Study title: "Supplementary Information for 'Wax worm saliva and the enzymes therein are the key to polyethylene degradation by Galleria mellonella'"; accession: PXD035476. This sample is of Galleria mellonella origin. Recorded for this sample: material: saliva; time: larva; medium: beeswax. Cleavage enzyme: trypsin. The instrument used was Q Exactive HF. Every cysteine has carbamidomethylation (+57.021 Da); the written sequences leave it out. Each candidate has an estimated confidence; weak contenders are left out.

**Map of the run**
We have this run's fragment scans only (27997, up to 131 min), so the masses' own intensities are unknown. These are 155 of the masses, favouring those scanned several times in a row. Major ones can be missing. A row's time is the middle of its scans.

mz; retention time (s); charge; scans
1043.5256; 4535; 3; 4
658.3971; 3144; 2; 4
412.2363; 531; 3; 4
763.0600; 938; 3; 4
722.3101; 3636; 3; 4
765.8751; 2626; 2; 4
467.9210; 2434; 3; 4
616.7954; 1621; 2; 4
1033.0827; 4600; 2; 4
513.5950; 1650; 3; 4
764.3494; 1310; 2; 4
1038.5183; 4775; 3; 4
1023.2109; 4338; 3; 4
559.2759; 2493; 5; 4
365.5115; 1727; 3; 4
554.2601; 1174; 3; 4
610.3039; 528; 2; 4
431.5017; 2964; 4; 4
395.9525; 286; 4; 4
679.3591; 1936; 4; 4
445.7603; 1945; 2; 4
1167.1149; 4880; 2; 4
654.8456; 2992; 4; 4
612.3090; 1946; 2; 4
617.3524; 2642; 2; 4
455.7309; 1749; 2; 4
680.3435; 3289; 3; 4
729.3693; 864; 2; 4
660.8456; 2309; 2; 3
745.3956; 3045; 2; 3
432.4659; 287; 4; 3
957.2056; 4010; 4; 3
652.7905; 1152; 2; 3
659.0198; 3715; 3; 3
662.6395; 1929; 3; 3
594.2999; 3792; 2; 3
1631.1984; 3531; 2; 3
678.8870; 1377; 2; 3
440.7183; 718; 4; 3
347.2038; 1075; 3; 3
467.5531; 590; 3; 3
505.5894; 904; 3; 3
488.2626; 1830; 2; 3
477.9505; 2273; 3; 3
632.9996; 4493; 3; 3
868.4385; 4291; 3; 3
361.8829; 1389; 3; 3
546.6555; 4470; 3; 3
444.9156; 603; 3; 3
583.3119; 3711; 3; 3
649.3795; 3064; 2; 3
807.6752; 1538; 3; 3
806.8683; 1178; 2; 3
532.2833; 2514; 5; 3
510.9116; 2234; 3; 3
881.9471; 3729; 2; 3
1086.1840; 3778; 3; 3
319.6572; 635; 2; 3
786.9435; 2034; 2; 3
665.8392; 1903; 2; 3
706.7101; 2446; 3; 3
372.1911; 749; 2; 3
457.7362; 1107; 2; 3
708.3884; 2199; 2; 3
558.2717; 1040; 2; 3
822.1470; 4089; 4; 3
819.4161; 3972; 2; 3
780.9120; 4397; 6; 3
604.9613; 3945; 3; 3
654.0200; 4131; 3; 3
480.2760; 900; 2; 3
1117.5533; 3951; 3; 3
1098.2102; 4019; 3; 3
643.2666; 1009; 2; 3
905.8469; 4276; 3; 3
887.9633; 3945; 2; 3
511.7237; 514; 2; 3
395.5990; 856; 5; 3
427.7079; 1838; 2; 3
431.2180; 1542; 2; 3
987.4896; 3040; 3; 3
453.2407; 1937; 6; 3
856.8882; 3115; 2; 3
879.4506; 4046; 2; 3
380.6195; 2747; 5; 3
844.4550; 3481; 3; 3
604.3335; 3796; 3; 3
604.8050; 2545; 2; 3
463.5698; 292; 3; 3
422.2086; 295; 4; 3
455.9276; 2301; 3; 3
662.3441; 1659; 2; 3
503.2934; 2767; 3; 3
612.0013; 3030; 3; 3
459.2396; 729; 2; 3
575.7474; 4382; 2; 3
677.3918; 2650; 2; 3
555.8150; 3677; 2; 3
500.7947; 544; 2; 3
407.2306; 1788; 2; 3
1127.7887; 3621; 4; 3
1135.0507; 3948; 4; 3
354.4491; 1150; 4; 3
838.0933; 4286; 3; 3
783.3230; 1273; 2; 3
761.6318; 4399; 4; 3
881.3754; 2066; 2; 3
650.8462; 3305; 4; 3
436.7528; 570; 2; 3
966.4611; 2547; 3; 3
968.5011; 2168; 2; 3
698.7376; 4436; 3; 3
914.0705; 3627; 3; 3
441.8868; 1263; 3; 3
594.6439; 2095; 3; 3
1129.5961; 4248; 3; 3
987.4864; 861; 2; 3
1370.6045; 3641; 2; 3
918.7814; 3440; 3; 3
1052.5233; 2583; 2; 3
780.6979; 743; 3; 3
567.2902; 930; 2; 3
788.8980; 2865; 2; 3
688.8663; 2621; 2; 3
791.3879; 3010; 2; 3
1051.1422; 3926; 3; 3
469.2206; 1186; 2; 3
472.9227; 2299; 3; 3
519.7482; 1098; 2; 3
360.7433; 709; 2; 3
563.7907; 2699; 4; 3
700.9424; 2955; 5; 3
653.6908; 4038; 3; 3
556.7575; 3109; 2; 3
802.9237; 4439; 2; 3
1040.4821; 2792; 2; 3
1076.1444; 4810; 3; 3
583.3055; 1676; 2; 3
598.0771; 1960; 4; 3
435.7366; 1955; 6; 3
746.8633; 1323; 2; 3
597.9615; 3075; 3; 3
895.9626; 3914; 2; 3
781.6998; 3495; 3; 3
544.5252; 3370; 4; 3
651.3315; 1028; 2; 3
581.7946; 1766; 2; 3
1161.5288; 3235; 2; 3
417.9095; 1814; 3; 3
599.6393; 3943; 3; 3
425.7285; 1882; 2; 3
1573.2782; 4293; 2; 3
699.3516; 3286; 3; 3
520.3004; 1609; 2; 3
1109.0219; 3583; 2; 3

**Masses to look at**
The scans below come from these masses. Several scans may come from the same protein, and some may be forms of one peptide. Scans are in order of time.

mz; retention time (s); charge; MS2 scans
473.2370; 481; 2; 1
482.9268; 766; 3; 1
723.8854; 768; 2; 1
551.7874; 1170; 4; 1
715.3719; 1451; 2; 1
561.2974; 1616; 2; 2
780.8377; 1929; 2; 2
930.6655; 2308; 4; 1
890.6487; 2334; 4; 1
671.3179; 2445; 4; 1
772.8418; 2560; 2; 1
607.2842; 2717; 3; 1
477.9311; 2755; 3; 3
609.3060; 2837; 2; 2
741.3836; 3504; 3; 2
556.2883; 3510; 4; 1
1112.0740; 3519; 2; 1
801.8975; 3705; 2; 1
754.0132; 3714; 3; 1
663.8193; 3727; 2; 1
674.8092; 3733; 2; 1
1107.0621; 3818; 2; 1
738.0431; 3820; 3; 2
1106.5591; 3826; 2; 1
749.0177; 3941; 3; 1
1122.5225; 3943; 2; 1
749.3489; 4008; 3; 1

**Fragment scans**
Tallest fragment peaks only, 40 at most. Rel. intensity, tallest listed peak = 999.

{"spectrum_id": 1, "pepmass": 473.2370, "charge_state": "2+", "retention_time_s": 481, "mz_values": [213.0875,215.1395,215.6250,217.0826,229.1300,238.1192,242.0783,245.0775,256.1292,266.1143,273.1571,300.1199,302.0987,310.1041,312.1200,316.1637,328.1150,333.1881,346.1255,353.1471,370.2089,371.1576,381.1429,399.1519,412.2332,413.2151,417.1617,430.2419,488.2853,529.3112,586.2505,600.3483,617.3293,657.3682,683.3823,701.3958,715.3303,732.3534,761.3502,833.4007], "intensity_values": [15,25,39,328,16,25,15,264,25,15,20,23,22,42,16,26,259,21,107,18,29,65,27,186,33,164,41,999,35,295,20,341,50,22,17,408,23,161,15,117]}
Ion assignments: 333.1881 y3 +SAR, 430.2419 y4 +P, 215.6250 y4^2, 529.3112 y5 +V, 600.3483 y6 +A, 701.3958 y7 +T, 245.0775 b2 +DE, 346.1255 b3 +T, 417.1617 b4 +A, 229.1300 y2-NH3, 316.1637 y3-NH3, 412.2332 y4-H2O, 413.2151 y4-NH3, 683.3823 y7-H2O, 328.1150 b3-H2O, 399.1519 b4-H2O, 217.0826 a2, 238.1192 int PSA-H2O, 256.1292 int PSA
Peptide call: DETAVPSAR
Confidence: 0.99
Other contenders: none found
Source protein: Carboxylic ester hydrolase (LOC113509382, A0ABM3MDG1)

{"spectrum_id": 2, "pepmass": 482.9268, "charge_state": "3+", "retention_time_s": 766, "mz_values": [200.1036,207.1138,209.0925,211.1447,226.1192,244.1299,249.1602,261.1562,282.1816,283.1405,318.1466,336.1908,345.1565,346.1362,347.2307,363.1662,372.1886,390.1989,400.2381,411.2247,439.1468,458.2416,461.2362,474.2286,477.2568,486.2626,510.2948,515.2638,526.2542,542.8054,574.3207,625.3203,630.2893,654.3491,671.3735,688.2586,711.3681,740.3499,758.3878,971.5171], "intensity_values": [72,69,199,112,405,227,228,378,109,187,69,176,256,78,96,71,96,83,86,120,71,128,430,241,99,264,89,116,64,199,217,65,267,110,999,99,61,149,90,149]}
Ion assignments: 261.1562 y2 +NK, 390.1989 y3 +E, 461.2362 y4 +A, 574.3207 y5 +I, 671.3735 y6 +P, 336.1908 y6^2, 400.2381 y7^2 +K, 971.5171 y9 +GD, 486.2626 y9^2, 542.8054 y10^2 +L, 200.1036 b2 +QA, 363.1662 b3 +Y, 244.1299 y2-NH3, 372.1886 y3-H2O, 654.3491 y6-NH3, 345.1565 b3-H2O, 346.1362 b3-NH3, 458.2416 b4-H2O, 515.2638 b5-H2O, 630.2893 b6-H2O, 758.3878 b7-H2O, 211.1447 int PI, 282.1816 int PIA, 411.2247 int PIAE
Peptide call: QAYLGDKPIAENK
Confidence: 0.99
Other contenders: none found
Source protein: Carboxylic ester hydrolase (LOC113509382, A0ABM3MDG1)
Apparently also in the isolation window: QPDDYSLK/2 at m/z 483.23, with 226.1192 b2, 347.2307 y3, 510.2948 y4, 625.3203 y5, 740.3499 y6

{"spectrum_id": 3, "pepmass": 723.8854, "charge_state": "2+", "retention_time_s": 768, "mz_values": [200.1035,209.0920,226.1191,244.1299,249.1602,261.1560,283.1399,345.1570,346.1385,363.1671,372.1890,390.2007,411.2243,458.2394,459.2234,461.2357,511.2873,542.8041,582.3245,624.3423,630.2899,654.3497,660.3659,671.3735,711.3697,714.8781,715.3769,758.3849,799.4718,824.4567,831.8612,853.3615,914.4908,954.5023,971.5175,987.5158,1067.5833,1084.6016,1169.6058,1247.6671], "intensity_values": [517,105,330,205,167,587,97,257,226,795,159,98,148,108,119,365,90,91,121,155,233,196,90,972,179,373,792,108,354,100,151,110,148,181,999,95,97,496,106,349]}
Same neutral mass as scan 2, in a different charge state and at about the same time. The peaks in common include that scan's b2, b3, y2, y3, y4, y6, y9 and y10^2.
Ion assignments: 261.1560 y2 +NK, 390.2007 y3 +E, 461.2357 y4 +A, 671.3735 y6 +PI, 799.4718 y7 +K, 914.4908 y8 +D, 971.5175 y9 +G, 1084.6016 y10 +L, 542.8041 y10^2, 1247.6671 y11 +Y, 624.3423 y11^2, 200.1035 b2 +QA, 363.1671 b3 +Y, 244.1299 y2-NH3, 372.1890 y3-H2O, 654.3497 y6-NH3, 1067.5833 y10-NH3, 345.1570 b3-H2O, 346.1385 b3-NH3, 458.2394 b4-H2O, 459.2234 b4-NH3, 630.2899 b6-H2O, 758.3849 b7-H2O, 714.8781 precursor-H2O^2, 715.3769 precursor-NH3^2, 411.2243 int PIAE
Peptide call: QAYLGDKPIAENK
Confidence: 0.99
Other contenders: none found
Source protein: Carboxylic ester hydrolase (LOC113509382, A0ABM3MDG1)

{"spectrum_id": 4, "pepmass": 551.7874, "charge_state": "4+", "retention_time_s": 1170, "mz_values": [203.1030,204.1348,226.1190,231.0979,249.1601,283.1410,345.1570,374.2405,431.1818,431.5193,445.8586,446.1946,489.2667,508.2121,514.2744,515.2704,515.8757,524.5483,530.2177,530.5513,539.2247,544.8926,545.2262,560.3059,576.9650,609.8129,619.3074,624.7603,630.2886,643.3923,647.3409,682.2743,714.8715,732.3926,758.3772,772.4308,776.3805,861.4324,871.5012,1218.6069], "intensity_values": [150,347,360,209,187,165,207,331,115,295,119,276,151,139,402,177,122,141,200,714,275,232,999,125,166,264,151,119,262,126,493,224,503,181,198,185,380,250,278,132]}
Ion assignments: 204.1348 y2 +GK, 374.2405 y4 +GL, 489.2667 y5 +D, 560.3059 y6 +A, 647.3409 y7 +S, 1218.6069 y12, 609.8129 y12^2, 576.9650 y17^3, 776.3805 b7, 714.8715 b13^2, 345.1570 b3-H2O, 515.2704 b5-H2O, 630.2886 b6-H2O, 758.3772 b7-H2O
Peptide call: QAYLGDKPIAENKESADGLGK
Confidence: 0.90
Other contenders: none found
Source protein: Carboxylic ester hydrolase (LOC113509382, A0ABM3MDG1)

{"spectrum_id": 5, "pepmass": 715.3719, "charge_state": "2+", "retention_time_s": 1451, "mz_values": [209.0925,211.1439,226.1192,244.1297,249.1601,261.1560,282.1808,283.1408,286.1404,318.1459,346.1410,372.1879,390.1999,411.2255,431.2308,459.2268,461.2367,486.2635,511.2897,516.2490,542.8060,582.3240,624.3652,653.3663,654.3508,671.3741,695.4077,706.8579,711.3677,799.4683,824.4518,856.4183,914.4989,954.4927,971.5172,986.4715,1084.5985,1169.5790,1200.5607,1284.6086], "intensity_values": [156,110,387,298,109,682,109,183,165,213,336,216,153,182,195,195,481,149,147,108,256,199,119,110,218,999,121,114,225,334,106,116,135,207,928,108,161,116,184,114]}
Relative to scan 3, the neutral mass is about 17.03 Da lighter. Shared peaks include that scan's y3, y4, y6, y7, y8, y9, y10 and y10^2. Moved by the same mass: that scan's b3 to 346.1410.
Ion assignments: 261.1560 y2 +NK, 390.1999 y3 +E, 461.2367 y4 +A, 671.3741 y6 +PI, 799.4683 y7 +K, 914.4989 y8 +D, 971.5172 y9 +G, 486.2635 y9^2, 1084.5985 y10 +L, 542.8060 y10^2, 346.1410 b3 +[-17.0265]-QAY, 459.2268 b4 +L, 516.2490 b5 +G, 856.4183 b8 +DKP, 1169.5790 b11 +IAE, 244.1297 y2-NH3, 372.1879 y3-H2O, 653.3663 y6-H2O, 654.3508 y6-NH3, 954.4927 y9-NH3, 318.1459 a3, 431.2308 a4, 706.8579 precursor-NH3^2, 211.1439 int PI, 282.1808 int PIA, 286.1404 int LGD, 411.2255 int PIAE
Peptide call: [-17.0265]-QAYLGDKPIAENK
Confidence: 0.99
Other contenders: none found
Source protein: Carboxylic ester hydrolase (LOC113509382, A0ABM3MDG1)

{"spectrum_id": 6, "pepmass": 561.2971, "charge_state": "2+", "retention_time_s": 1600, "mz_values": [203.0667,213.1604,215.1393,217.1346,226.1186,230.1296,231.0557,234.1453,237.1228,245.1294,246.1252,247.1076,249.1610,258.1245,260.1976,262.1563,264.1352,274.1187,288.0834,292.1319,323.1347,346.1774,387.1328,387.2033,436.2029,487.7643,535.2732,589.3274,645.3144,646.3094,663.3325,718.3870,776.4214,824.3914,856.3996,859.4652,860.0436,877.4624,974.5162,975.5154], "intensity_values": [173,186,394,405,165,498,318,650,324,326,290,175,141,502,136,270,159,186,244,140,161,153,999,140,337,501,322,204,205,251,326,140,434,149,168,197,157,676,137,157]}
Ion assignments: 234.1453 y2 +SK, 436.2029 y4 +SD, 535.2732 y5 +V, 663.3325 y6 +Q, 776.4214 y7 +I, 877.4624 y8 +T, 974.5162 y9 +P, 487.7643 y9^2, 245.1294 b2 +FP, 346.1774 b3 +T, 646.3094 y6-NH3, 217.1346 a2, 203.0667 int SD, 215.1393 int TI, 975.5154 y9+i
Peptide call: FPTIQVSDSK
Confidence: 0.99
Other contenders: none found
Source protein: Carboxylic ester hydrolase (LOC113509382, A0ABM3MDG1)

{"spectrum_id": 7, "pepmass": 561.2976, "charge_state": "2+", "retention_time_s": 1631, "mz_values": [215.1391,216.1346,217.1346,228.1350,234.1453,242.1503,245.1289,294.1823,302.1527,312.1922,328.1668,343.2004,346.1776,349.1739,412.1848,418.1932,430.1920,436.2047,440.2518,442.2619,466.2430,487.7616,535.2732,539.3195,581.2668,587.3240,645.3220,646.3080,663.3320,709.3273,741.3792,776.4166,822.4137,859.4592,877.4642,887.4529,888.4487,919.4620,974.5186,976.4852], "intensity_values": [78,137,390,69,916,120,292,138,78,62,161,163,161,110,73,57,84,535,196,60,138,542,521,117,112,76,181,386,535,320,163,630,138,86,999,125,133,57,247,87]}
The same precursor as scan 6. Recurring here: scan 6's y2, y4, y5, y6, y7, y8, y9 and y9^2.
Ion assignments: 234.1453 y2 +SK, 349.1739 y3 +D, 436.2047 y4 +S, 535.2732 y5 +V, 663.3320 y6 +Q, 776.4166 y7 +I, 877.4642 y8 +T, 974.5186 y9 +P, 487.7616 y9^2, 245.1289 b2 +FP, 346.1776 b3 +T, 587.3240 b5 +IQ, 888.4487 b8 +VSD, 216.1346 y2-H2O, 418.1932 y4-H2O, 645.3220 y6-H2O, 646.3080 y6-NH3, 859.4592 y8-H2O, 328.1668 b3-H2O, 217.1346 a2, 215.1391 int TI, 228.1350 int QV, 242.1503 int IQ, 294.1823 int PTI-H2O, 312.1922 int PTI, 343.2004 int TIQ, 430.1920 int QVSD, 440.2518 int PTIQ, 539.3195 int PTIQV
Peptide call: FPTIQVSDSK
Confidence: 0.99
Other contenders: none found
Source protein: Carboxylic ester hydrolase (LOC113509382, A0ABM3MDG1)
Apparently also in the isolation window: FGPLQDYGAR/2 at m/z 562.28, with 302.1527 b3, 466.2430 y4, 581.2668 y5, 709.3273 y6, 822.4137 y7, 919.4620 y8, 976.4852 y9

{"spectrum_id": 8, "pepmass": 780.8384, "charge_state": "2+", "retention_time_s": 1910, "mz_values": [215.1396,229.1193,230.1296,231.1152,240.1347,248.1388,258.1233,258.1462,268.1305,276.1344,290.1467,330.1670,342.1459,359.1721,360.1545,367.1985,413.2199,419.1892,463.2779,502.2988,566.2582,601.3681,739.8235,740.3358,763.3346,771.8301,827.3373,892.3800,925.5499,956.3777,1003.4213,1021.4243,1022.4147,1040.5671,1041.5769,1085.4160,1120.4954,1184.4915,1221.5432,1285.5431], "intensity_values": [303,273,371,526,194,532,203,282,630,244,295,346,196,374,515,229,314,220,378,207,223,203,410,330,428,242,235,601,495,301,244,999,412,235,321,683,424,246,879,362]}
Ion assignments: 290.1467 y2 +DR, 419.1892 y3 +E, 566.2582 y4 +F, 827.3373 y6 +NM[+15.9949], 956.3777 y7 +E, 1085.4160 y8 +E, 1184.4915 y9 +V, 1285.5431 y10 +T, 276.1344 b2 +QF, 763.3346 y6-CH4SO, 892.3800 y7-CH4SO, 1021.4243 y8-CH4SO, 1120.4954 y9-CH4SO, 1221.5432 y10-CH4SO, 258.1233 b2-H2O, 359.1721 b3-H2O, 360.1545 b3-NH3, 248.1388 a2, 771.8301 precursor-H2O^2, 330.1670 int TVE
Peptide call: QFTVEENM[+15.9949]FEDR
Confidence: 0.99
Other contenders: none found
Source protein: Carboxylic ester hydrolase (LOC113509382, A0ABM3MDG1)

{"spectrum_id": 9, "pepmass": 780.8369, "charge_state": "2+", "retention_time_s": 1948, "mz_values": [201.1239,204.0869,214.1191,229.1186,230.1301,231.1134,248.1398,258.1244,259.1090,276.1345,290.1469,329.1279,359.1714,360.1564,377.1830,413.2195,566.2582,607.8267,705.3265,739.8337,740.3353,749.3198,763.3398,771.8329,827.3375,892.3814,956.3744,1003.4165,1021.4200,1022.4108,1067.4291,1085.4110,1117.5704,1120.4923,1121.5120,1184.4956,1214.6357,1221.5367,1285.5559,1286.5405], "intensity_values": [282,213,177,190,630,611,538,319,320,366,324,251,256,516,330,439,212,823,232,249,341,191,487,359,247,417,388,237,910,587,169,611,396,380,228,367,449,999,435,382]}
The same precursor as scan 8. The peaks in common include scan 8's b2, y2, y4, y6, y7, y8, y9 and y10.
Ion assignments: 290.1469 y2 +DR, 566.2582 y4 +FE, 827.3375 y6 +NM[+15.9949], 956.3744 y7 +E, 1085.4110 y8 +E, 1184.4956 y9 +V, 1285.5559 y10 +T, 276.1345 b2 +QF, 377.1830 b3 +T, 763.3398 y6-CH4SO, 892.3814 y7-CH4SO, 1021.4200 y8-CH4SO, 1120.4923 y9-CH4SO, 1221.5367 y10-CH4SO, 258.1244 b2-H2O, 259.1090 b2-NH3, 359.1714 b3-H2O, 360.1564 b3-NH3, 248.1398 a2, 771.8329 precursor-H2O^2
Peptide call: QFTVEENM[+15.9949]FEDR
Confidence: 0.99
Other contenders: none found
Source protein: Carboxylic ester hydrolase (LOC113509382, A0ABM3MDG1)

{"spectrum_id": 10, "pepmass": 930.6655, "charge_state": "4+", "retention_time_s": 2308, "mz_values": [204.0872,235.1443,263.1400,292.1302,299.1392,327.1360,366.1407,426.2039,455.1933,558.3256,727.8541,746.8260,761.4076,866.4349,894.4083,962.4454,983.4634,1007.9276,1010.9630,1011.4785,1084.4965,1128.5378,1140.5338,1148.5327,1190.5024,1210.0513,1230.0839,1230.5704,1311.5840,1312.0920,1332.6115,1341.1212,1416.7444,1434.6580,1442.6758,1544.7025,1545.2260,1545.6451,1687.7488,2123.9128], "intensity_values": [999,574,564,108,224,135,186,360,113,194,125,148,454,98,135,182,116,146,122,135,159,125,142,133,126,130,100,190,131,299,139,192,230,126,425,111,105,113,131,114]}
Ion assignments: none
Peptide call: unknown

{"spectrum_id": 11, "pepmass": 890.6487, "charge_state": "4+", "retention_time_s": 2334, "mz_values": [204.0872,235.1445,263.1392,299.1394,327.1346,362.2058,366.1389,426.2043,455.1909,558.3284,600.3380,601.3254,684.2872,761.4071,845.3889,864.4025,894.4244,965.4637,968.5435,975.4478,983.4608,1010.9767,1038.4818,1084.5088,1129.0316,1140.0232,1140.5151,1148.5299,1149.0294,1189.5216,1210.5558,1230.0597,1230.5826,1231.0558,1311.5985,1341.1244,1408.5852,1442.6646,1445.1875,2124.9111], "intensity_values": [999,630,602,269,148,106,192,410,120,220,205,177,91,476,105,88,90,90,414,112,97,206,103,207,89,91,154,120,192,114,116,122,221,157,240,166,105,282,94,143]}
Ion assignments: 362.2058 y3 +TNK, 558.3284 y5 +PV, 965.4637 y8 +YED, 263.1392 b2 +VY, 426.2043 b3 +Y, 864.4025 b6 +YQF, 1084.5088 y9-H2O, 1038.4818 y18-NH3^2, 235.1445 a2, 204.0872 HexNAc, 366.1389 HexHexNAc, 894.4244 Y0^3, 1341.1244 Y0^2, 1442.6646 Y1^2, 299.1394 int YY-CO, 327.1346 int YY
Peptide call: VYYYQFAYVGTHSHYEDPVTNK with an N-glycan of about 876 Da, composition not settled, taking the precursor as the M+2 isotope peak
Confidence: 0.90
Other contenders: none found
Source protein: Carboxylic ester hydrolase (LOC113509382, A0ABM3MDG1)

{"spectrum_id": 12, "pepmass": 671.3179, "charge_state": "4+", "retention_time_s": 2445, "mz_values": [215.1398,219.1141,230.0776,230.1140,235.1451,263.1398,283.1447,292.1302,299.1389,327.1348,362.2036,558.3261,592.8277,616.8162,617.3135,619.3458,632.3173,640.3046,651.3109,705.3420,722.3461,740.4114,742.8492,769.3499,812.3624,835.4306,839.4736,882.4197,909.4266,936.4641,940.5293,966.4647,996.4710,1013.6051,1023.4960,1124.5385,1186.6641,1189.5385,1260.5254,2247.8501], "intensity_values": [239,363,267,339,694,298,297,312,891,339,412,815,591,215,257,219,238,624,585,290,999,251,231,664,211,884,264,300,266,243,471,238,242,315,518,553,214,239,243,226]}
Ion assignments: 362.2036 y3 +TNK, 558.3261 y5 +PV, 742.8492 y13^2, 909.4266 y16^2 +AYV, 263.1398 b2 +VY, 235.1451 a2
Peptide call: VYYYQFAYVGTHSHYEDPVTNK at M+1
Confidence: 0.90
Other contenders: none found
Source protein: Carboxylic ester hydrolase (LOC113509382, A0ABM3MDG1)

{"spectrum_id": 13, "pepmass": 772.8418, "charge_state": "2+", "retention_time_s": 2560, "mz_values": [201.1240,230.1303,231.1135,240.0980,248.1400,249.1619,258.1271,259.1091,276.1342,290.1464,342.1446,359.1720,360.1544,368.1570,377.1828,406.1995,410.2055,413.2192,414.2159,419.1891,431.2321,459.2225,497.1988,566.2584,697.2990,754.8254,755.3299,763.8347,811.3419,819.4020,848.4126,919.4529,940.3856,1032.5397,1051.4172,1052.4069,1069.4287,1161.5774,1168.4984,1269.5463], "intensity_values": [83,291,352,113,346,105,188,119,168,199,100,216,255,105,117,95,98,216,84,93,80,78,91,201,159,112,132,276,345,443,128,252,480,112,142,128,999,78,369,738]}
Against scan 9, the neutral mass is about 15.99 Da lighter. Shared peaks include that scan's b2, b3, y2 and y4. Moved by the same mass: that scan's y6 to 811.3419, y7 to 940.3856, y8 to 1069.4287, y9 to 1168.4984, y10 to 1269.5463.
Ion assignments: 290.1464 y2 +DR, 419.1891 y3 +E, 566.2584 y4 +F, 697.2990 y5 +M, 811.3419 y6 +N, 940.3856 y7 +E, 1069.4287 y8 +E, 1168.4984 y9 +V, 1269.5463 y10 +T, 276.1342 b2 +QF, 377.1828 b3 +T, 1051.4172 y8-H2O, 1052.4069 y8-NH3, 258.1271 b2-H2O, 259.1091 b2-NH3, 359.1720 b3-H2O, 360.1544 b3-NH3, 459.2225 b4-NH3, 248.1400 a2, 763.8347 precursor-H2O^2, 201.1240 int TV
Peptide call: QFTVEENMFEDR
Confidence: 0.99
Other contenders: none found
Source protein: Carboxylic ester hydrolase (LOC113509382, A0ABM3MDG1)

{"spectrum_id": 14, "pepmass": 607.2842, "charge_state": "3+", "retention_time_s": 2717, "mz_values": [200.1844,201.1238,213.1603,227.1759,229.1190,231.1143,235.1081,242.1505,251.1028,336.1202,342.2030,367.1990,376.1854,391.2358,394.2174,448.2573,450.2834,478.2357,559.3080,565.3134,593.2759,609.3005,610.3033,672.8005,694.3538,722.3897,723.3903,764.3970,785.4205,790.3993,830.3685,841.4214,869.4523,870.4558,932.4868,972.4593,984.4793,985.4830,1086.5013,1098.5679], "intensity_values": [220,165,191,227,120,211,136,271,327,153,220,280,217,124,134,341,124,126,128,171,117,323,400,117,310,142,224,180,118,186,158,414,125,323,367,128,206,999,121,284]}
Compared with scan 13, this peptide measures about 275.16 Da heavier. Moved by the same mass: scan 13's y2 to 565.3134 (y4 here), y3 to 694.3538 (y5 here), y4 to 841.4214 (y6 here), y5 to 972.4593 (y7 here), y6 to 1086.5013 (y8 here).
Ion assignments: 450.2834 y3 +RFK, 565.3134 y4 +D, 694.3538 y5 +E, 841.4214 y6 +F, 972.4593 y7 +M, 1086.5013 y8 +N, 672.8005 y10^2 +EE, 830.3685 b7-H2O
Peptide call: QFTVEENMFEDRFK
Confidence: 0.99
Other contenders: none found
Source protein: Carboxylic ester hydrolase (LOC113509382, A0ABM3MDG1)

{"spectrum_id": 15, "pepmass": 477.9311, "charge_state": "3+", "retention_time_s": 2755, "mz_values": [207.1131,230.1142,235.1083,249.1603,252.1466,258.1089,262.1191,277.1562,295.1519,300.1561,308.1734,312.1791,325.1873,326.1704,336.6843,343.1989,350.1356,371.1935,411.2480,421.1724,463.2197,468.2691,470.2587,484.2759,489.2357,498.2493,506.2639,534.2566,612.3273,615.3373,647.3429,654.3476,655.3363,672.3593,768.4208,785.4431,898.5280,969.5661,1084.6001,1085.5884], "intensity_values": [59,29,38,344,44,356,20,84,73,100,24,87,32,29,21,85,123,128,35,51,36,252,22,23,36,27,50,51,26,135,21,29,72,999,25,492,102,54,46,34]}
Ion assignments: 312.1791 y2 +HR, 411.2480 y3 +V, 468.2691 y4 +G, 615.3373 y5 +F, 308.1734 y5^2, 672.3593 y6 +G, 336.6843 y6^2, 785.4431 y7 +I, 898.5280 y8 +L, 969.5661 y9 +A, 1084.6001 y10 +D, 277.1562 b2 +LY, 463.2197 b4 +AD, 534.2566 b5 +A, 647.3429 b6 +L, 295.1519 y2-NH3, 655.3363 y6-NH3, 768.4208 y7-NH3, 249.1603 a2, 506.2639 a5, 207.1131 int YA-CO, 235.1083 int YA, 258.1089 int ADA, 262.1191 int GFG, 300.1561 int DAL, 350.1356 int YAD, 371.1935 int ADAL, 421.1724 int YADA
Peptide call: LYADALIGFGVHR
Confidence: 0.99
Other contenders: none found
Source protein: Carboxylic ester hydrolase (LOC113509382, A0ABM3MDG1)

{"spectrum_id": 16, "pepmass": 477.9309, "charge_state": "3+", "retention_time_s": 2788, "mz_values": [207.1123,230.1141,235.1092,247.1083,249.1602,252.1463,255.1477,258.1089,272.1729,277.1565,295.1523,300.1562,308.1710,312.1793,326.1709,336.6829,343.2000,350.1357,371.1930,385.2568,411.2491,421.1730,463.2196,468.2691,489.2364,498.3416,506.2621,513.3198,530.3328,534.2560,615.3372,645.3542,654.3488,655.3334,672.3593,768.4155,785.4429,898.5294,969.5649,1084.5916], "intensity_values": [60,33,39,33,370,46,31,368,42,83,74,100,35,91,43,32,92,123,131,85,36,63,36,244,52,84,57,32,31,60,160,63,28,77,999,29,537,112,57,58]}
Same precursor as scan 15. The peaks in common include scan 15's y5, y5^2, y6, y6^2, y7, y8, y9 and y10.
Ion assignments: 312.1793 y2 +HR, 411.2491 y3 +V, 468.2691 y4 +G, 615.3372 y5 +F, 308.1710 y5^2, 672.3593 y6 +G, 336.6829 y6^2, 785.4429 y7 +I, 898.5294 y8 +L, 969.5649 y9 +A, 1084.5916 y10 +D, 277.1565 b2 +LY, 463.2196 b4 +AD, 534.2560 b5 +A, 295.1523 y2-NH3, 655.3334 y6-NH3, 768.4155 y7-NH3, 249.1602 a2, 506.2621 a5, 207.1123 int YA-CO, 235.1092 int YA, 258.1089 int ADA, 300.1562 int DAL, 350.1357 int YAD, 371.1930 int ADAL, 421.1730 int YADA
Peptide call: LYADALIGFGVHR
Confidence: 0.99
Other contenders: none found
Source protein: Carboxylic ester hydrolase (LOC113509382, A0ABM3MDG1)

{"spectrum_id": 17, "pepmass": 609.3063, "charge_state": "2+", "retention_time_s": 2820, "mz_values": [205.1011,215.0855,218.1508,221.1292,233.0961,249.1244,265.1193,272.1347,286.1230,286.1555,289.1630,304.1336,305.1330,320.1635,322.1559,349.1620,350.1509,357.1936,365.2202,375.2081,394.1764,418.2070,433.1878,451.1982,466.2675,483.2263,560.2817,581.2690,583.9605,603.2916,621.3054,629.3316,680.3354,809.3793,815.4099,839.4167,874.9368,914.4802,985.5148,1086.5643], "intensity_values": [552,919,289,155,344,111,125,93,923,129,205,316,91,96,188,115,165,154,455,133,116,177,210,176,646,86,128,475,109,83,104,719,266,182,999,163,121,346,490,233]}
Ion assignments: 218.1508 y2 +AK, 365.2202 y3 +F, 466.2675 y4 +T, 629.3316 y5 +Y, 815.4099 y6 +W, 914.4802 y7 +V, 985.5148 y8 +A, 1086.5643 y9 +T, 233.0961 b2 +MT, 304.1336 b3 +A, 215.0855 b2-H2O, 286.1230 b3-H2O, 205.1011 a2, 221.1292 int TF-CO, 249.1244 int TF, 265.1193 int YT, 286.1555 int VW, 320.1635 int TFA, 322.1559 int WY-CO, 350.1509 int WY, 357.1936 int AVW, 433.1878 int WYT-H2O, 451.1982 int WYT, 483.2263 int YTFA
Peptide call: MTAVWYTFAK
Confidence: 0.99
Other contenders: none found
Source protein: Carboxylic ester hydrolase (LOC113509382, A0ABM3MDG1)

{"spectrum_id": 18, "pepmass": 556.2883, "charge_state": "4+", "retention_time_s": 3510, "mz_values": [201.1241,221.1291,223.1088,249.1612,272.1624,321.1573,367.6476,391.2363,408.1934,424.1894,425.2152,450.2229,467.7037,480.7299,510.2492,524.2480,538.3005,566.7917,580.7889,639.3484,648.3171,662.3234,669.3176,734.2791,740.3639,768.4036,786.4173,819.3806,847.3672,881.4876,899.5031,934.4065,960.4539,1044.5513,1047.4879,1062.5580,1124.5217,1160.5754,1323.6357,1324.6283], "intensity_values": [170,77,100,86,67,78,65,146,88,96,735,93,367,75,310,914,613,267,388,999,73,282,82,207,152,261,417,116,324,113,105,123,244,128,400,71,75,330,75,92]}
Ion assignments: 425.2152 y3 +SYR, 538.3005 y4 +L, 639.3484 y5 +T, 786.4173 y6 +F, 899.5031 y7 +L, 1062.5580 y8 +Y, 201.1241 b2 +SI, 272.1624 b3 +A, 819.3806 b8, 934.4065 b9 +D, 467.7037 b9^2, 1047.4879 b10 +L, 524.2480 b10^2, 1160.5754 b11 +I, 580.7889 b11^2, 1323.6357 b12 +Y, 662.3234 b12^2, 321.1573 y2-NH3, 408.1934 y3-NH3, 768.4036 y6-H2O, 881.4876 y7-H2O, 1044.5513 y8-H2O, 1324.6283 b12+i
Peptide call: SIAASHHDDLIYLFTLSYR
Confidence: 0.99
Other contenders: none found
Source protein: Carboxylic ester hydrolase (LOC113509382, A0ABM3MDG1)

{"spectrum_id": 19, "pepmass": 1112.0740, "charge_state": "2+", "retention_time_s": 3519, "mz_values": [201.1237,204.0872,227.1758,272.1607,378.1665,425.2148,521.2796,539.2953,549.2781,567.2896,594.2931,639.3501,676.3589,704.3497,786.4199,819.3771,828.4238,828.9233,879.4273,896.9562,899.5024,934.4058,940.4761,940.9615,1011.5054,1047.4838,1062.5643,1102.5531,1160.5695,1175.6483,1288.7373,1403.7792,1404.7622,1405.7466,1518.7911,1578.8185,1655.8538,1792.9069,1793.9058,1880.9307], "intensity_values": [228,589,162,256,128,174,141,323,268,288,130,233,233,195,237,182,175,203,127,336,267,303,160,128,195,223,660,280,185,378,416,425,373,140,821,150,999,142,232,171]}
Ion assignments: 425.2148 y3 +SYR, 639.3501 y5 +TL, 786.4199 y6 +F, 899.5024 y7 +L, 1062.5643 y8 +Y, 1175.6483 y9 +I, 1288.7373 y10 +L, 1518.7911 y12 +DD, 1655.8538 y13 +H, 828.4238 y13^2, 1792.9069 y14 +H, 896.9562 y14^2, 940.4761 y15^2 +S, 1011.5054 y17^2 +AA, 201.1237 b2 +SI, 272.1607 b3 +A, 567.2896 b6 +ASH, 704.3497 b7 +H, 819.3771 b8 +D, 934.4058 b9 +D, 1047.4838 b10 +L, 1160.5695 b11 +I, 521.2796 y4-NH3, 549.2781 b6-H2O, 539.2953 a6, 676.3589 a7, 1102.5531 precursor-H2O^2, 227.1758 int LI, 828.9233 y13^2+i, 1793.9058 y14+i
Peptide call: SIAASHHDDLIYLFTLSYR at M+1
Confidence: 0.99
Other contenders: none found
Source protein: Carboxylic ester hydrolase (LOC113509382, A0ABM3MDG1)

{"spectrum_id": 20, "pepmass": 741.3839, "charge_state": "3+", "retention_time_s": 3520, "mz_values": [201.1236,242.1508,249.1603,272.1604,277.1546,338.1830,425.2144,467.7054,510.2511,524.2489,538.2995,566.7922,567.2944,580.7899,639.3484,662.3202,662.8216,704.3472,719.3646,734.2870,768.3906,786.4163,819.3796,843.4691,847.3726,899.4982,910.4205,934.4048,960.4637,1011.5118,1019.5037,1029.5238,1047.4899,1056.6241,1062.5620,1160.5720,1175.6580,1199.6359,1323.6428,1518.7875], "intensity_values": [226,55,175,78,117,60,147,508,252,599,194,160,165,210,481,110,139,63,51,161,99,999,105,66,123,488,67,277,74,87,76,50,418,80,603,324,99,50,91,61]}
The same neutral mass as scan 18, at another charge and at about the same time. Recurring here: that scan's b12, b12^2, y3, y4, y5, y6, y7 and y8.
Ion assignments: 338.1830 y2 +YR, 425.2144 y3 +S, 538.2995 y4 +L, 639.3484 y5 +T, 786.4163 y6 +F, 899.4982 y7 +L, 1062.5620 y8 +Y, 1175.6580 y9 +I, 1518.7875 y12 +DDL, 1011.5118 y17^2, 201.1236 b2 +SI, 272.1604 b3 +A, 567.2944 b6 +ASH, 704.3472 b7 +H, 819.3796 b8 +D, 934.4048 b9 +D, 467.7054 b9^2, 1047.4899 b10 +L, 524.2489 b10^2, 1160.5720 b11 +I, 580.7899 b11^2, 1323.6428 b12 +Y, 662.3202 b12^2, 249.1603 int IY-CO, 277.1546 int IY, 662.8216 b12^2+i
Peptide call: SIAASHHDDLIYLFTLSYR
Confidence: 0.99
Other contenders: none found
Source protein: Carboxylic ester hydrolase (LOC113509382, A0ABM3MDG1)

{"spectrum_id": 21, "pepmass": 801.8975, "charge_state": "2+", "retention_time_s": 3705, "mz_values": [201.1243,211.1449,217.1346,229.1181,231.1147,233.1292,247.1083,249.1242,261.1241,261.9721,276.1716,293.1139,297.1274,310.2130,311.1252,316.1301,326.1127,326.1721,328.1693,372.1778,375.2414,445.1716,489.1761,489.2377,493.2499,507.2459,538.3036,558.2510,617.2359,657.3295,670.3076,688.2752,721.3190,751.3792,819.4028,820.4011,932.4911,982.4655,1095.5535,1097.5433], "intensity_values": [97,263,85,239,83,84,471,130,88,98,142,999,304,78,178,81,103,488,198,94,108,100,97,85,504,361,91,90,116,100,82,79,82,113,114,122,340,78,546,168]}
Ion assignments: 311.1252 y2 +EY, 507.2459 y4 +PV, 670.3076 y5 +Y, 276.1716 b2 +FK, 375.2414 b3 +V, 819.4028 b6 +WEE, 932.4911 b7 +L, 1095.5535 b8 +Y, 293.1139 y2-H2O, 489.2377 y4-H2O, 326.1721 int PVE, 372.1778 int EEL, 445.1716 int WEE, 820.4011 b6+i
Peptide call: FKVWEELYPVEY at M+1
Confidence: 0.90
Other contenders: none found
Source protein: Carboxylic ester hydrolase (LOC113509382, A0ABM3MDG1)

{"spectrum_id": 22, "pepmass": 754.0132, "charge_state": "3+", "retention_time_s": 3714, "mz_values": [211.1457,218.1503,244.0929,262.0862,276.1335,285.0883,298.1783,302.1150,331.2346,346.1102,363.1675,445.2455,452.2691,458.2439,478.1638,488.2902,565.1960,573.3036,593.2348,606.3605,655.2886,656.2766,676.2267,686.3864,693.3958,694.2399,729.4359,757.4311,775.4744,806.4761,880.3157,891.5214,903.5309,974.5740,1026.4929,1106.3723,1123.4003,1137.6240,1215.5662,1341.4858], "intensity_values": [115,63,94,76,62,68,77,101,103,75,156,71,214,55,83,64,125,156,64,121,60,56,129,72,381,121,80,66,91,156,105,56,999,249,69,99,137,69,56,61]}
Ion assignments: 218.1503 y2 +AK, 331.2346 y3 +L, 606.3605 y5 +FQ, 693.3958 y6 +S, 806.4761 y7 +I, 903.5309 y8 +P, 452.2691 y8^2, 974.5740 y9 +A, 1137.6240 y10 +Y, 478.1638 b4, 565.1960 b5 +S, 694.2399 b6 +E, 880.3157 b7 +W, 1123.4003 b9 +DQ, 346.1102 b3-H2O, 676.2267 b6-H2O, 1106.3723 b9-NH3, 211.1457 int PI, 244.0929 int DQ, 262.0862 int M[+15.9949]N, 276.1335 int FQ, 298.1783 int PIS, 302.1150 int WD, 363.1675 int QYA, 445.2455 int YAPI, 573.3036 int PISFQ, 593.2348 int WDQY, 686.3864 int PISFQL
Peptide call: DTM[+15.9949]NSEWDQYAPISFQLAK
Confidence: 0.99
Other contenders: none found
Source protein: Carboxylic ester hydrolase (LOC113509382, A0ABM3MDG1)

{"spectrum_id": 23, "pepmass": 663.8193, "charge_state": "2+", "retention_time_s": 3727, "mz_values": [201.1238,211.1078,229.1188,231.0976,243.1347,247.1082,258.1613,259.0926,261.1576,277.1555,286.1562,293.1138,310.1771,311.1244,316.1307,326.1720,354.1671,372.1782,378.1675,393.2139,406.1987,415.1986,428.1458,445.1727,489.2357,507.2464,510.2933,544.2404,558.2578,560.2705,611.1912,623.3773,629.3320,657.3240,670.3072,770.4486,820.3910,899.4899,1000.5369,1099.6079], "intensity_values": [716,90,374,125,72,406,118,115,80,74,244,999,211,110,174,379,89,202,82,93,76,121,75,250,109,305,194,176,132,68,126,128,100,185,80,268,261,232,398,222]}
Ion assignments: 311.1244 y2 +EY, 507.2464 y4 +PV, 670.3072 y5 +Y, 286.1562 b2 +VW, 415.1986 b3 +E, 544.2404 b4 +E, 657.3240 b5 +L, 820.3910 b6 +Y, 293.1138 y2-H2O, 489.2357 y4-H2O, 258.1613 a2, 629.3320 a5, 326.1720 int PVE, 354.1671 int EEL-H2O, 372.1782 int EEL, 406.1987 int ELY, 445.1727 int WEE, 558.2578 int WEEL
Peptide call: VWEELYPVEY
Confidence: 0.99
Other contenders: none found
Source protein: Carboxylic ester hydrolase (LOC113509382, A0ABM3MDG1)
Apparently also in the isolation window: EVVTEFLSLYK/2 at m/z 664.36, with 229.1188 b2, 310.1771 y2, 510.2933 y4, 623.3773 y5, 770.4486 y6, 899.4899 y7, 1000.5369 y8, 1099.6079 y9

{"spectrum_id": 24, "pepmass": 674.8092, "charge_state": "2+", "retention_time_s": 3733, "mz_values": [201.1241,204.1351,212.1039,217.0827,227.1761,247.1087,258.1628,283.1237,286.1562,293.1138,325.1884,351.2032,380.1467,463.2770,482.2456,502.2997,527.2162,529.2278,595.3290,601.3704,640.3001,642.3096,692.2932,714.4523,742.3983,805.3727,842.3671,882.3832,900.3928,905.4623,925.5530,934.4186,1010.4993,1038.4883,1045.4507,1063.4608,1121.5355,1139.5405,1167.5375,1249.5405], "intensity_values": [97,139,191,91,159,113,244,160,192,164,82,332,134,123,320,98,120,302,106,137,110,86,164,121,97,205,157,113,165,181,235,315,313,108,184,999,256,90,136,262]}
Relative to scan 23, this peptide measures about 21.98 Da heavier. The peaks in common include scan 23's b2. Shifted by that mass: that scan's y4 to 529.2278, y5 to 692.2932.
Ion assignments: 529.2278 y4, 692.2932 y5 +Y, 805.3727 y6 +L, 934.4186 y7 +E, 1063.4608 y8 +E, 1249.5405 y9 +W, 286.1562 b2 +VW, 1167.5375 b9, 1045.4507 y8-H2O, 258.1628 a2, 1139.5405 a9
Peptide call: VWEELYPVEY with a sodium ion in place of a proton (+21.982 Da) (unlocalised)
Confidence: 0.90
Other contenders: none found
Source protein: Carboxylic ester hydrolase (LOC113509382, A0ABM3MDG1)

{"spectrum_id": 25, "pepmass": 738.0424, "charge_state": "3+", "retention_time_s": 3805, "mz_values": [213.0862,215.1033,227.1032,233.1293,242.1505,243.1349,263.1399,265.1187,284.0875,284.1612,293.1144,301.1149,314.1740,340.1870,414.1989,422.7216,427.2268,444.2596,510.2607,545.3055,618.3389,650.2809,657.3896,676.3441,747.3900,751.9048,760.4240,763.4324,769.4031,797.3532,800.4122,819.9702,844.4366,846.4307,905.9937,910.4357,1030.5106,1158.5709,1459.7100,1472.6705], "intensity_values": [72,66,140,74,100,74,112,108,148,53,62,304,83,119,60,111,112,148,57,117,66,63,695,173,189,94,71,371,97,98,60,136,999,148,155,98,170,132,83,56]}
Ion assignments: 444.2596 y4, 545.3055 y5 +T, 676.3441 y6 +M, 747.3900 y7 +A, 844.4366 y8 +P, 422.7216 y8^2, 1030.5106 y9 +W, 1158.5709 y10 +Q, 301.1149 b3 +GNE, 414.1989 b4 +L, 427.2268 y4-NH3, 284.0875 b3-NH3, 227.1032 int PE, 242.1505 int LQ, 243.1349 int EL, 340.1870 int ELP
Peptide call: GNELPELSTLQWPAMTPTAR
Confidence: 0.99
Other contenders: none found
Source protein: Carboxylic ester hydrolase (LOC113509382, A0ABM3MDG1)

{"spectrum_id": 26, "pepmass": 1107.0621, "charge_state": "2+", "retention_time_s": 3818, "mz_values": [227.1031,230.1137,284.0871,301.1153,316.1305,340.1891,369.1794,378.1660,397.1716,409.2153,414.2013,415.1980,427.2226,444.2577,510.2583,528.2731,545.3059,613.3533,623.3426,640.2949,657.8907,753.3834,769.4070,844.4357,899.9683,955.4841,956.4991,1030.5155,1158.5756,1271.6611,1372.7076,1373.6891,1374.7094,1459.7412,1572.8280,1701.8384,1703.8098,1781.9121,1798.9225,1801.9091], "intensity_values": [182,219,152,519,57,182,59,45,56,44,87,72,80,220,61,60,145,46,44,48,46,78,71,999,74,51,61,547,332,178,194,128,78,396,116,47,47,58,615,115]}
Ion assignments: 444.2577 y4, 545.3059 y5 +T, 844.4357 y8 +PAM, 1030.5155 y9 +W, 1158.5756 y10 +Q, 1271.6611 y11 +L, 1372.7076 y12 +T, 1459.7412 y13 +S, 1572.8280 y14 +L, 1798.9225 y16 +PE, 899.9683 y16^2, 956.4991 y17^2 +L, 301.1153 b3 +GNE, 414.2013 b4 +L, 640.2949 b6 +PE, 753.3834 b7 +L, 284.0871 b3-NH3, 397.1716 b4-NH3, 227.1031 int PE, 340.1891 int ELP, 427.2226 int PELS
Peptide call: GNELPELSTLQWPAMTPTAR at M+1
Confidence: 0.99
Other contenders: none found
Source protein: Carboxylic ester hydrolase (LOC113509382, A0ABM3MDG1)

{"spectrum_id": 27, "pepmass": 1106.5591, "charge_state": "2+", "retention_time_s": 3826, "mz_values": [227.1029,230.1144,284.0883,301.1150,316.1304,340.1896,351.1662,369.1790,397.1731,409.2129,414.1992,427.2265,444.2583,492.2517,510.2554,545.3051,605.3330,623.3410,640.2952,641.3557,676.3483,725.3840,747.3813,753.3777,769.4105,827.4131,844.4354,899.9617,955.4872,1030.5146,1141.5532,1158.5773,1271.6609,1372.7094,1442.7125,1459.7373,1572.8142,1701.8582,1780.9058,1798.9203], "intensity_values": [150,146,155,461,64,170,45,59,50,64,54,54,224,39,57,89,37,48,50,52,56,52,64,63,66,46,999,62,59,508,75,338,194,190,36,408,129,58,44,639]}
The same neutral mass as scan 25, in a different charge state and at about the same time. Recurring here: that scan's b4, y4, y5, y6, y7, y8, y9 and y10.
Ion assignments: 444.2583 y4, 545.3051 y5 +T, 676.3483 y6 +M, 747.3813 y7 +A, 844.4354 y8 +P, 1030.5146 y9 +W, 1158.5773 y10 +Q, 1271.6609 y11 +L, 1372.7094 y12 +T, 1459.7373 y13 +S, 1572.8142 y14 +L, 1701.8582 y15 +E, 1798.9203 y16 +P, 899.9617 y16^2, 301.1150 b3 +GNE, 414.1992 b4 +L, 640.2952 b6 +PE, 753.3777 b7 +L, 427.2265 y4-NH3, 827.4131 y8-NH3, 1141.5532 y10-NH3, 1442.7125 y13-NH3, 1780.9058 y16-H2O, 284.0883 b3-NH3, 397.1731 b4-NH3, 725.3840 a7, 227.1029 int PE, 340.1896 int ELP, 641.3557 int PELSTL
Peptide call: GNELPELSTLQWPAMTPTAR
Confidence: 0.99
Other contenders: none found
Source protein: Carboxylic ester hydrolase (LOC113509382, A0ABM3MDG1)

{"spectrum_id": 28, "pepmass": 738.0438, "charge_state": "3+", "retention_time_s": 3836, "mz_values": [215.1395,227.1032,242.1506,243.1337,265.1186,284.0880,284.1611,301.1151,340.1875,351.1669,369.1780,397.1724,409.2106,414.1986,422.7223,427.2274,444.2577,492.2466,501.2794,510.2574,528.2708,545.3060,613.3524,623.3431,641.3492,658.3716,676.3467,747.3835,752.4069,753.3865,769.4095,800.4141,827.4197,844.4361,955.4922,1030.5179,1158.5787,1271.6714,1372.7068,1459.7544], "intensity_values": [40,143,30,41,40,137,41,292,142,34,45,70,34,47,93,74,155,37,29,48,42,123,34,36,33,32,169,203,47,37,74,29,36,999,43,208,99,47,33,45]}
The same precursor as scan 25. The peaks in common include that scan's y4, y5, y6, y7, y8, y8^2, y9 and y10.
Ion assignments: 444.2577 y4, 545.3060 y5 +T, 676.3467 y6 +M, 747.3835 y7 +A, 844.4361 y8 +P, 422.7223 y8^2, 1030.5179 y9 +W, 1158.5787 y10 +Q, 1271.6714 y11 +L, 1372.7068 y12 +T, 301.1151 b3 +GNE, 414.1986 b4 +L, 753.3865 b7 +PEL, 427.2274 y4-NH3, 284.0880 b3-NH3, 397.1724 b4-NH3, 215.1395 int TL, 227.1032 int PE, 242.1506 int LQ, 243.1337 int EL, 340.1875 int ELP, 528.2708 int PELST, 641.3492 int PELSTL
Peptide call: GNELPELSTLQWPAMTPTAR
Confidence: 0.99
Other contenders: none found
Source protein: Carboxylic ester hydrolase (LOC113509382, A0ABM3MDG1)

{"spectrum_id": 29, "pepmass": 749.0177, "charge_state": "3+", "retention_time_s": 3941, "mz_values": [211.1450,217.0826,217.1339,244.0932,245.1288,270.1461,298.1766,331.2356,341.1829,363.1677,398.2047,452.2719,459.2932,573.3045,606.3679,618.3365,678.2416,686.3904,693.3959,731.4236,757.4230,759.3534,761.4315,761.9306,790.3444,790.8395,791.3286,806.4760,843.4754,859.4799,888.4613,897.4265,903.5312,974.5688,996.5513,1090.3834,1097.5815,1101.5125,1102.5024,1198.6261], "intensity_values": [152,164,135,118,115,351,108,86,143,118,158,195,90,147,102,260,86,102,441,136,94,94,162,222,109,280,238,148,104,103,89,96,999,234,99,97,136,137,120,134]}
Ion assignments: 331.2356 y3 +LAK, 459.2932 y4 +Q, 606.3679 y5 +F, 693.3959 y6 +S, 806.4760 y7 +I, 903.5312 y8 +P, 452.2719 y8^2, 974.5688 y9 +A, 217.0826 b2 +DT, 678.2416 b6, 1090.3834 b9-NH3, 298.1766 int PIS, 363.1677 int QYA, 573.3045 int PISFQ, 686.3904 int PISFQL
Peptide call: DTMNSEWDQYAPISFQLAK at M+1
Confidence: 0.98
Other contenders: none found
Source protein: Carboxylic ester hydrolase (LOC113509382, A0ABM3MDG1)

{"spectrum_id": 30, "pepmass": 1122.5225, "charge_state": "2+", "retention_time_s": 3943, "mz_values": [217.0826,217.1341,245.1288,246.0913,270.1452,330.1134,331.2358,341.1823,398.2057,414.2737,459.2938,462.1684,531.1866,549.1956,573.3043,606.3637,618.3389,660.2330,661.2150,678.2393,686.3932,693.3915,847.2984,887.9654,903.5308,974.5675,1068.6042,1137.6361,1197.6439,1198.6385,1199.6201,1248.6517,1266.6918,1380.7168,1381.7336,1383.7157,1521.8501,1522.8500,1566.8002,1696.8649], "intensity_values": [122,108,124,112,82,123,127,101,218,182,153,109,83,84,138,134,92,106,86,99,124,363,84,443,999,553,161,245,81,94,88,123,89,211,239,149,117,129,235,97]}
Against scan 22, this peptide measures about 15.99 Da lighter. Shared peaks include scan 22's y3, y5, y6, y8, y9 and y10. Shifted by that mass: scan 22's b4 to 462.1684, b5 to 549.1956, b6 to 678.2393.
Ion assignments: 331.2358 y3 +LAK, 459.2938 y4 +Q, 606.3637 y5 +F, 693.3915 y6 +S, 903.5308 y8 +PI, 974.5675 y9 +A, 1137.6361 y10 +Y, 1380.7168 y12 +DQ, 1566.8002 y13 +W, 217.0826 b2 +DT, 462.1684 b4 +MN, 549.1956 b5 +S, 678.2393 b6 +E, 1248.6517 y11-NH3, 330.1134 b3-H2O, 531.1866 b5-H2O, 660.2330 b6-H2O, 661.2150 b6-NH3, 847.2984 b7-NH3, 246.0913 int MN, 573.3043 int PISFQ, 686.3932 int PISFQL
Peptide call: DTMNSEWDQYAPISFQLAK
Confidence: 0.99
Other contenders: none found
Source protein: Carboxylic ester hydrolase (LOC113509382, A0ABM3MDG1)

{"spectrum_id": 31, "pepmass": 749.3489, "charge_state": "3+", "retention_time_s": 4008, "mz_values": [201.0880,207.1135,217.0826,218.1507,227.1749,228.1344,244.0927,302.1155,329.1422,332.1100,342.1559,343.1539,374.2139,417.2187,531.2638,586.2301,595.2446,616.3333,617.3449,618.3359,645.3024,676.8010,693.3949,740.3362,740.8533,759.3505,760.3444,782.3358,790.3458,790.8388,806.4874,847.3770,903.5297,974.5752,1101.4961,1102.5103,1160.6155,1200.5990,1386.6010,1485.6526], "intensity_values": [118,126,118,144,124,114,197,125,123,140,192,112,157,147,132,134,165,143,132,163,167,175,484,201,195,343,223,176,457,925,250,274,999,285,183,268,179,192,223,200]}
Ion assignments: 218.1507 y2 +AK, 693.3949 y6, 806.4874 y7 +I, 903.5297 y8 +P, 974.5752 y9 +A, 217.0826 b2 +DT
Peptide call: DTMNSEWDQYAPISFQLAK at M+2
Confidence: 0.50
Other contenders: DTMN[+0.9840]SEWDQYAPISFQLAK at M+1 - 0.30; DTMNSEWDQ[+0.9840]YAPISFQLAK at M+1 - 0.05
Either deamidation, or the instrument picked a heavier isotope.
Source protein: Carboxylic ester hydrolase (LOC113509382, A0ABM3MDG1)

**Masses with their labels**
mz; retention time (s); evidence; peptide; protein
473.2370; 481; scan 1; DETAVPSAR; Carboxylic ester hydrolase (A0ABM3MDG1)
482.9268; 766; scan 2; QAYLGDKPIAENK; Carboxylic ester hydrolase (A0ABM3MDG1)
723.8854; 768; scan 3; QAYLGDKPIAENK; Carboxylic ester hydrolase (A0ABM3MDG1)
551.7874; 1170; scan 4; QAYLGDKPIAENKESADGLGK; Carboxylic ester hydrolase (A0ABM3MDG1)
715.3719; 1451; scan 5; [-17.0265]-QAYLGDKPIAENK; Carboxylic ester hydrolase (A0ABM3MDG1)
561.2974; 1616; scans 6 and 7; FPTIQVSDSK; Carboxylic ester hydrolase (A0ABM3MDG1)
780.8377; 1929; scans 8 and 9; QFTVEENM[+15.9949]FEDR; Carboxylic ester hydrolase (A0ABM3MDG1)
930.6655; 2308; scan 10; unlabelled; -
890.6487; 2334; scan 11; VYYYQFAYVGTHSHYEDPVTNK, glycosylated (about 876 Da of glycan, composition uncertain), taking the precursor as the M+2 isotope peak; Carboxylic ester hydrolase (A0ABM3MDG1)
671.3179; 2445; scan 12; VYYYQFAYVGTHSHYEDPVTNK at M+1; Carboxylic ester hydrolase (A0ABM3MDG1)
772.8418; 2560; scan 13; QFTVEENMFEDR; Carboxylic ester hydrolase (A0ABM3MDG1)
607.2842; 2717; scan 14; QFTVEENMFEDRFK; Carboxylic ester hydrolase (A0ABM3MDG1)
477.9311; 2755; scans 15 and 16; LYADALIGFGVHR; Carboxylic ester hydrolase (A0ABM3MDG1)
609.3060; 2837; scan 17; MTAVWYTFAK; Carboxylic ester hydrolase (A0ABM3MDG1)
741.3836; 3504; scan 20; SIAASHHDDLIYLFTLSYR; Carboxylic ester hydrolase (A0ABM3MDG1)
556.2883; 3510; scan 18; SIAASHHDDLIYLFTLSYR; Carboxylic ester hydrolase (A0ABM3MDG1)
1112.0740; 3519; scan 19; SIAASHHDDLIYLFTLSYR at M+1; Carboxylic ester hydrolase (A0ABM3MDG1)
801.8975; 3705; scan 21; FKVWEELYPVEY at M+1; Carboxylic ester hydrolase (A0ABM3MDG1)
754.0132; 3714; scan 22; DTM[+15.9949]NSEWDQYAPISFQLAK; Carboxylic ester hydrolase (A0ABM3MDG1)
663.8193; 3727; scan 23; VWEELYPVEY; Carboxylic ester hydrolase (A0ABM3MDG1)
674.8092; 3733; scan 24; VWEELYPVEY + a sodium ion in place of a proton (+21.982 Da) (site open); Carboxylic ester hydrolase (A0ABM3MDG1)
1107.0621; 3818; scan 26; GNELPELSTLQWPAMTPTAR at M+1; Carboxylic ester hydrolase (A0ABM3MDG1)
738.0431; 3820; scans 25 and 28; GNELPELSTLQWPAMTPTAR; Carboxylic ester hydrolase (A0ABM3MDG1)
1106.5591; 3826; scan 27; GNELPELSTLQWPAMTPTAR; Carboxylic ester hydrolase (A0ABM3MDG1)
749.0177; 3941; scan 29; DTMNSEWDQYAPISFQLAK at M+1; Carboxylic ester hydrolase (A0ABM3MDG1)
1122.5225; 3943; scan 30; DTMNSEWDQYAPISFQLAK; Carboxylic ester hydrolase (A0ABM3MDG1)
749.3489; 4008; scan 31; DTMNSEWDQYAPISFQLAK at M+2 (uncertain); Carboxylic ester hydrolase (A0ABM3MDG1)

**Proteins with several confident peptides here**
- Scans 1, 2, 3, 4, 5, 6, 7, 8, 9, 11, 12, 13, 14, 15, 16, 17, 18, 19, 20, 21, 22, 23, 24, 25, 26, 27, 28, 29, 30 and 31: 14 peptides of Carboxylic ester hydrolase (LOC113509382, A0ABM3MDG1). These scans cover residues 409-436, 440-473, 486-536, 544-553, 561-580 and 588-611 of its 611 residues.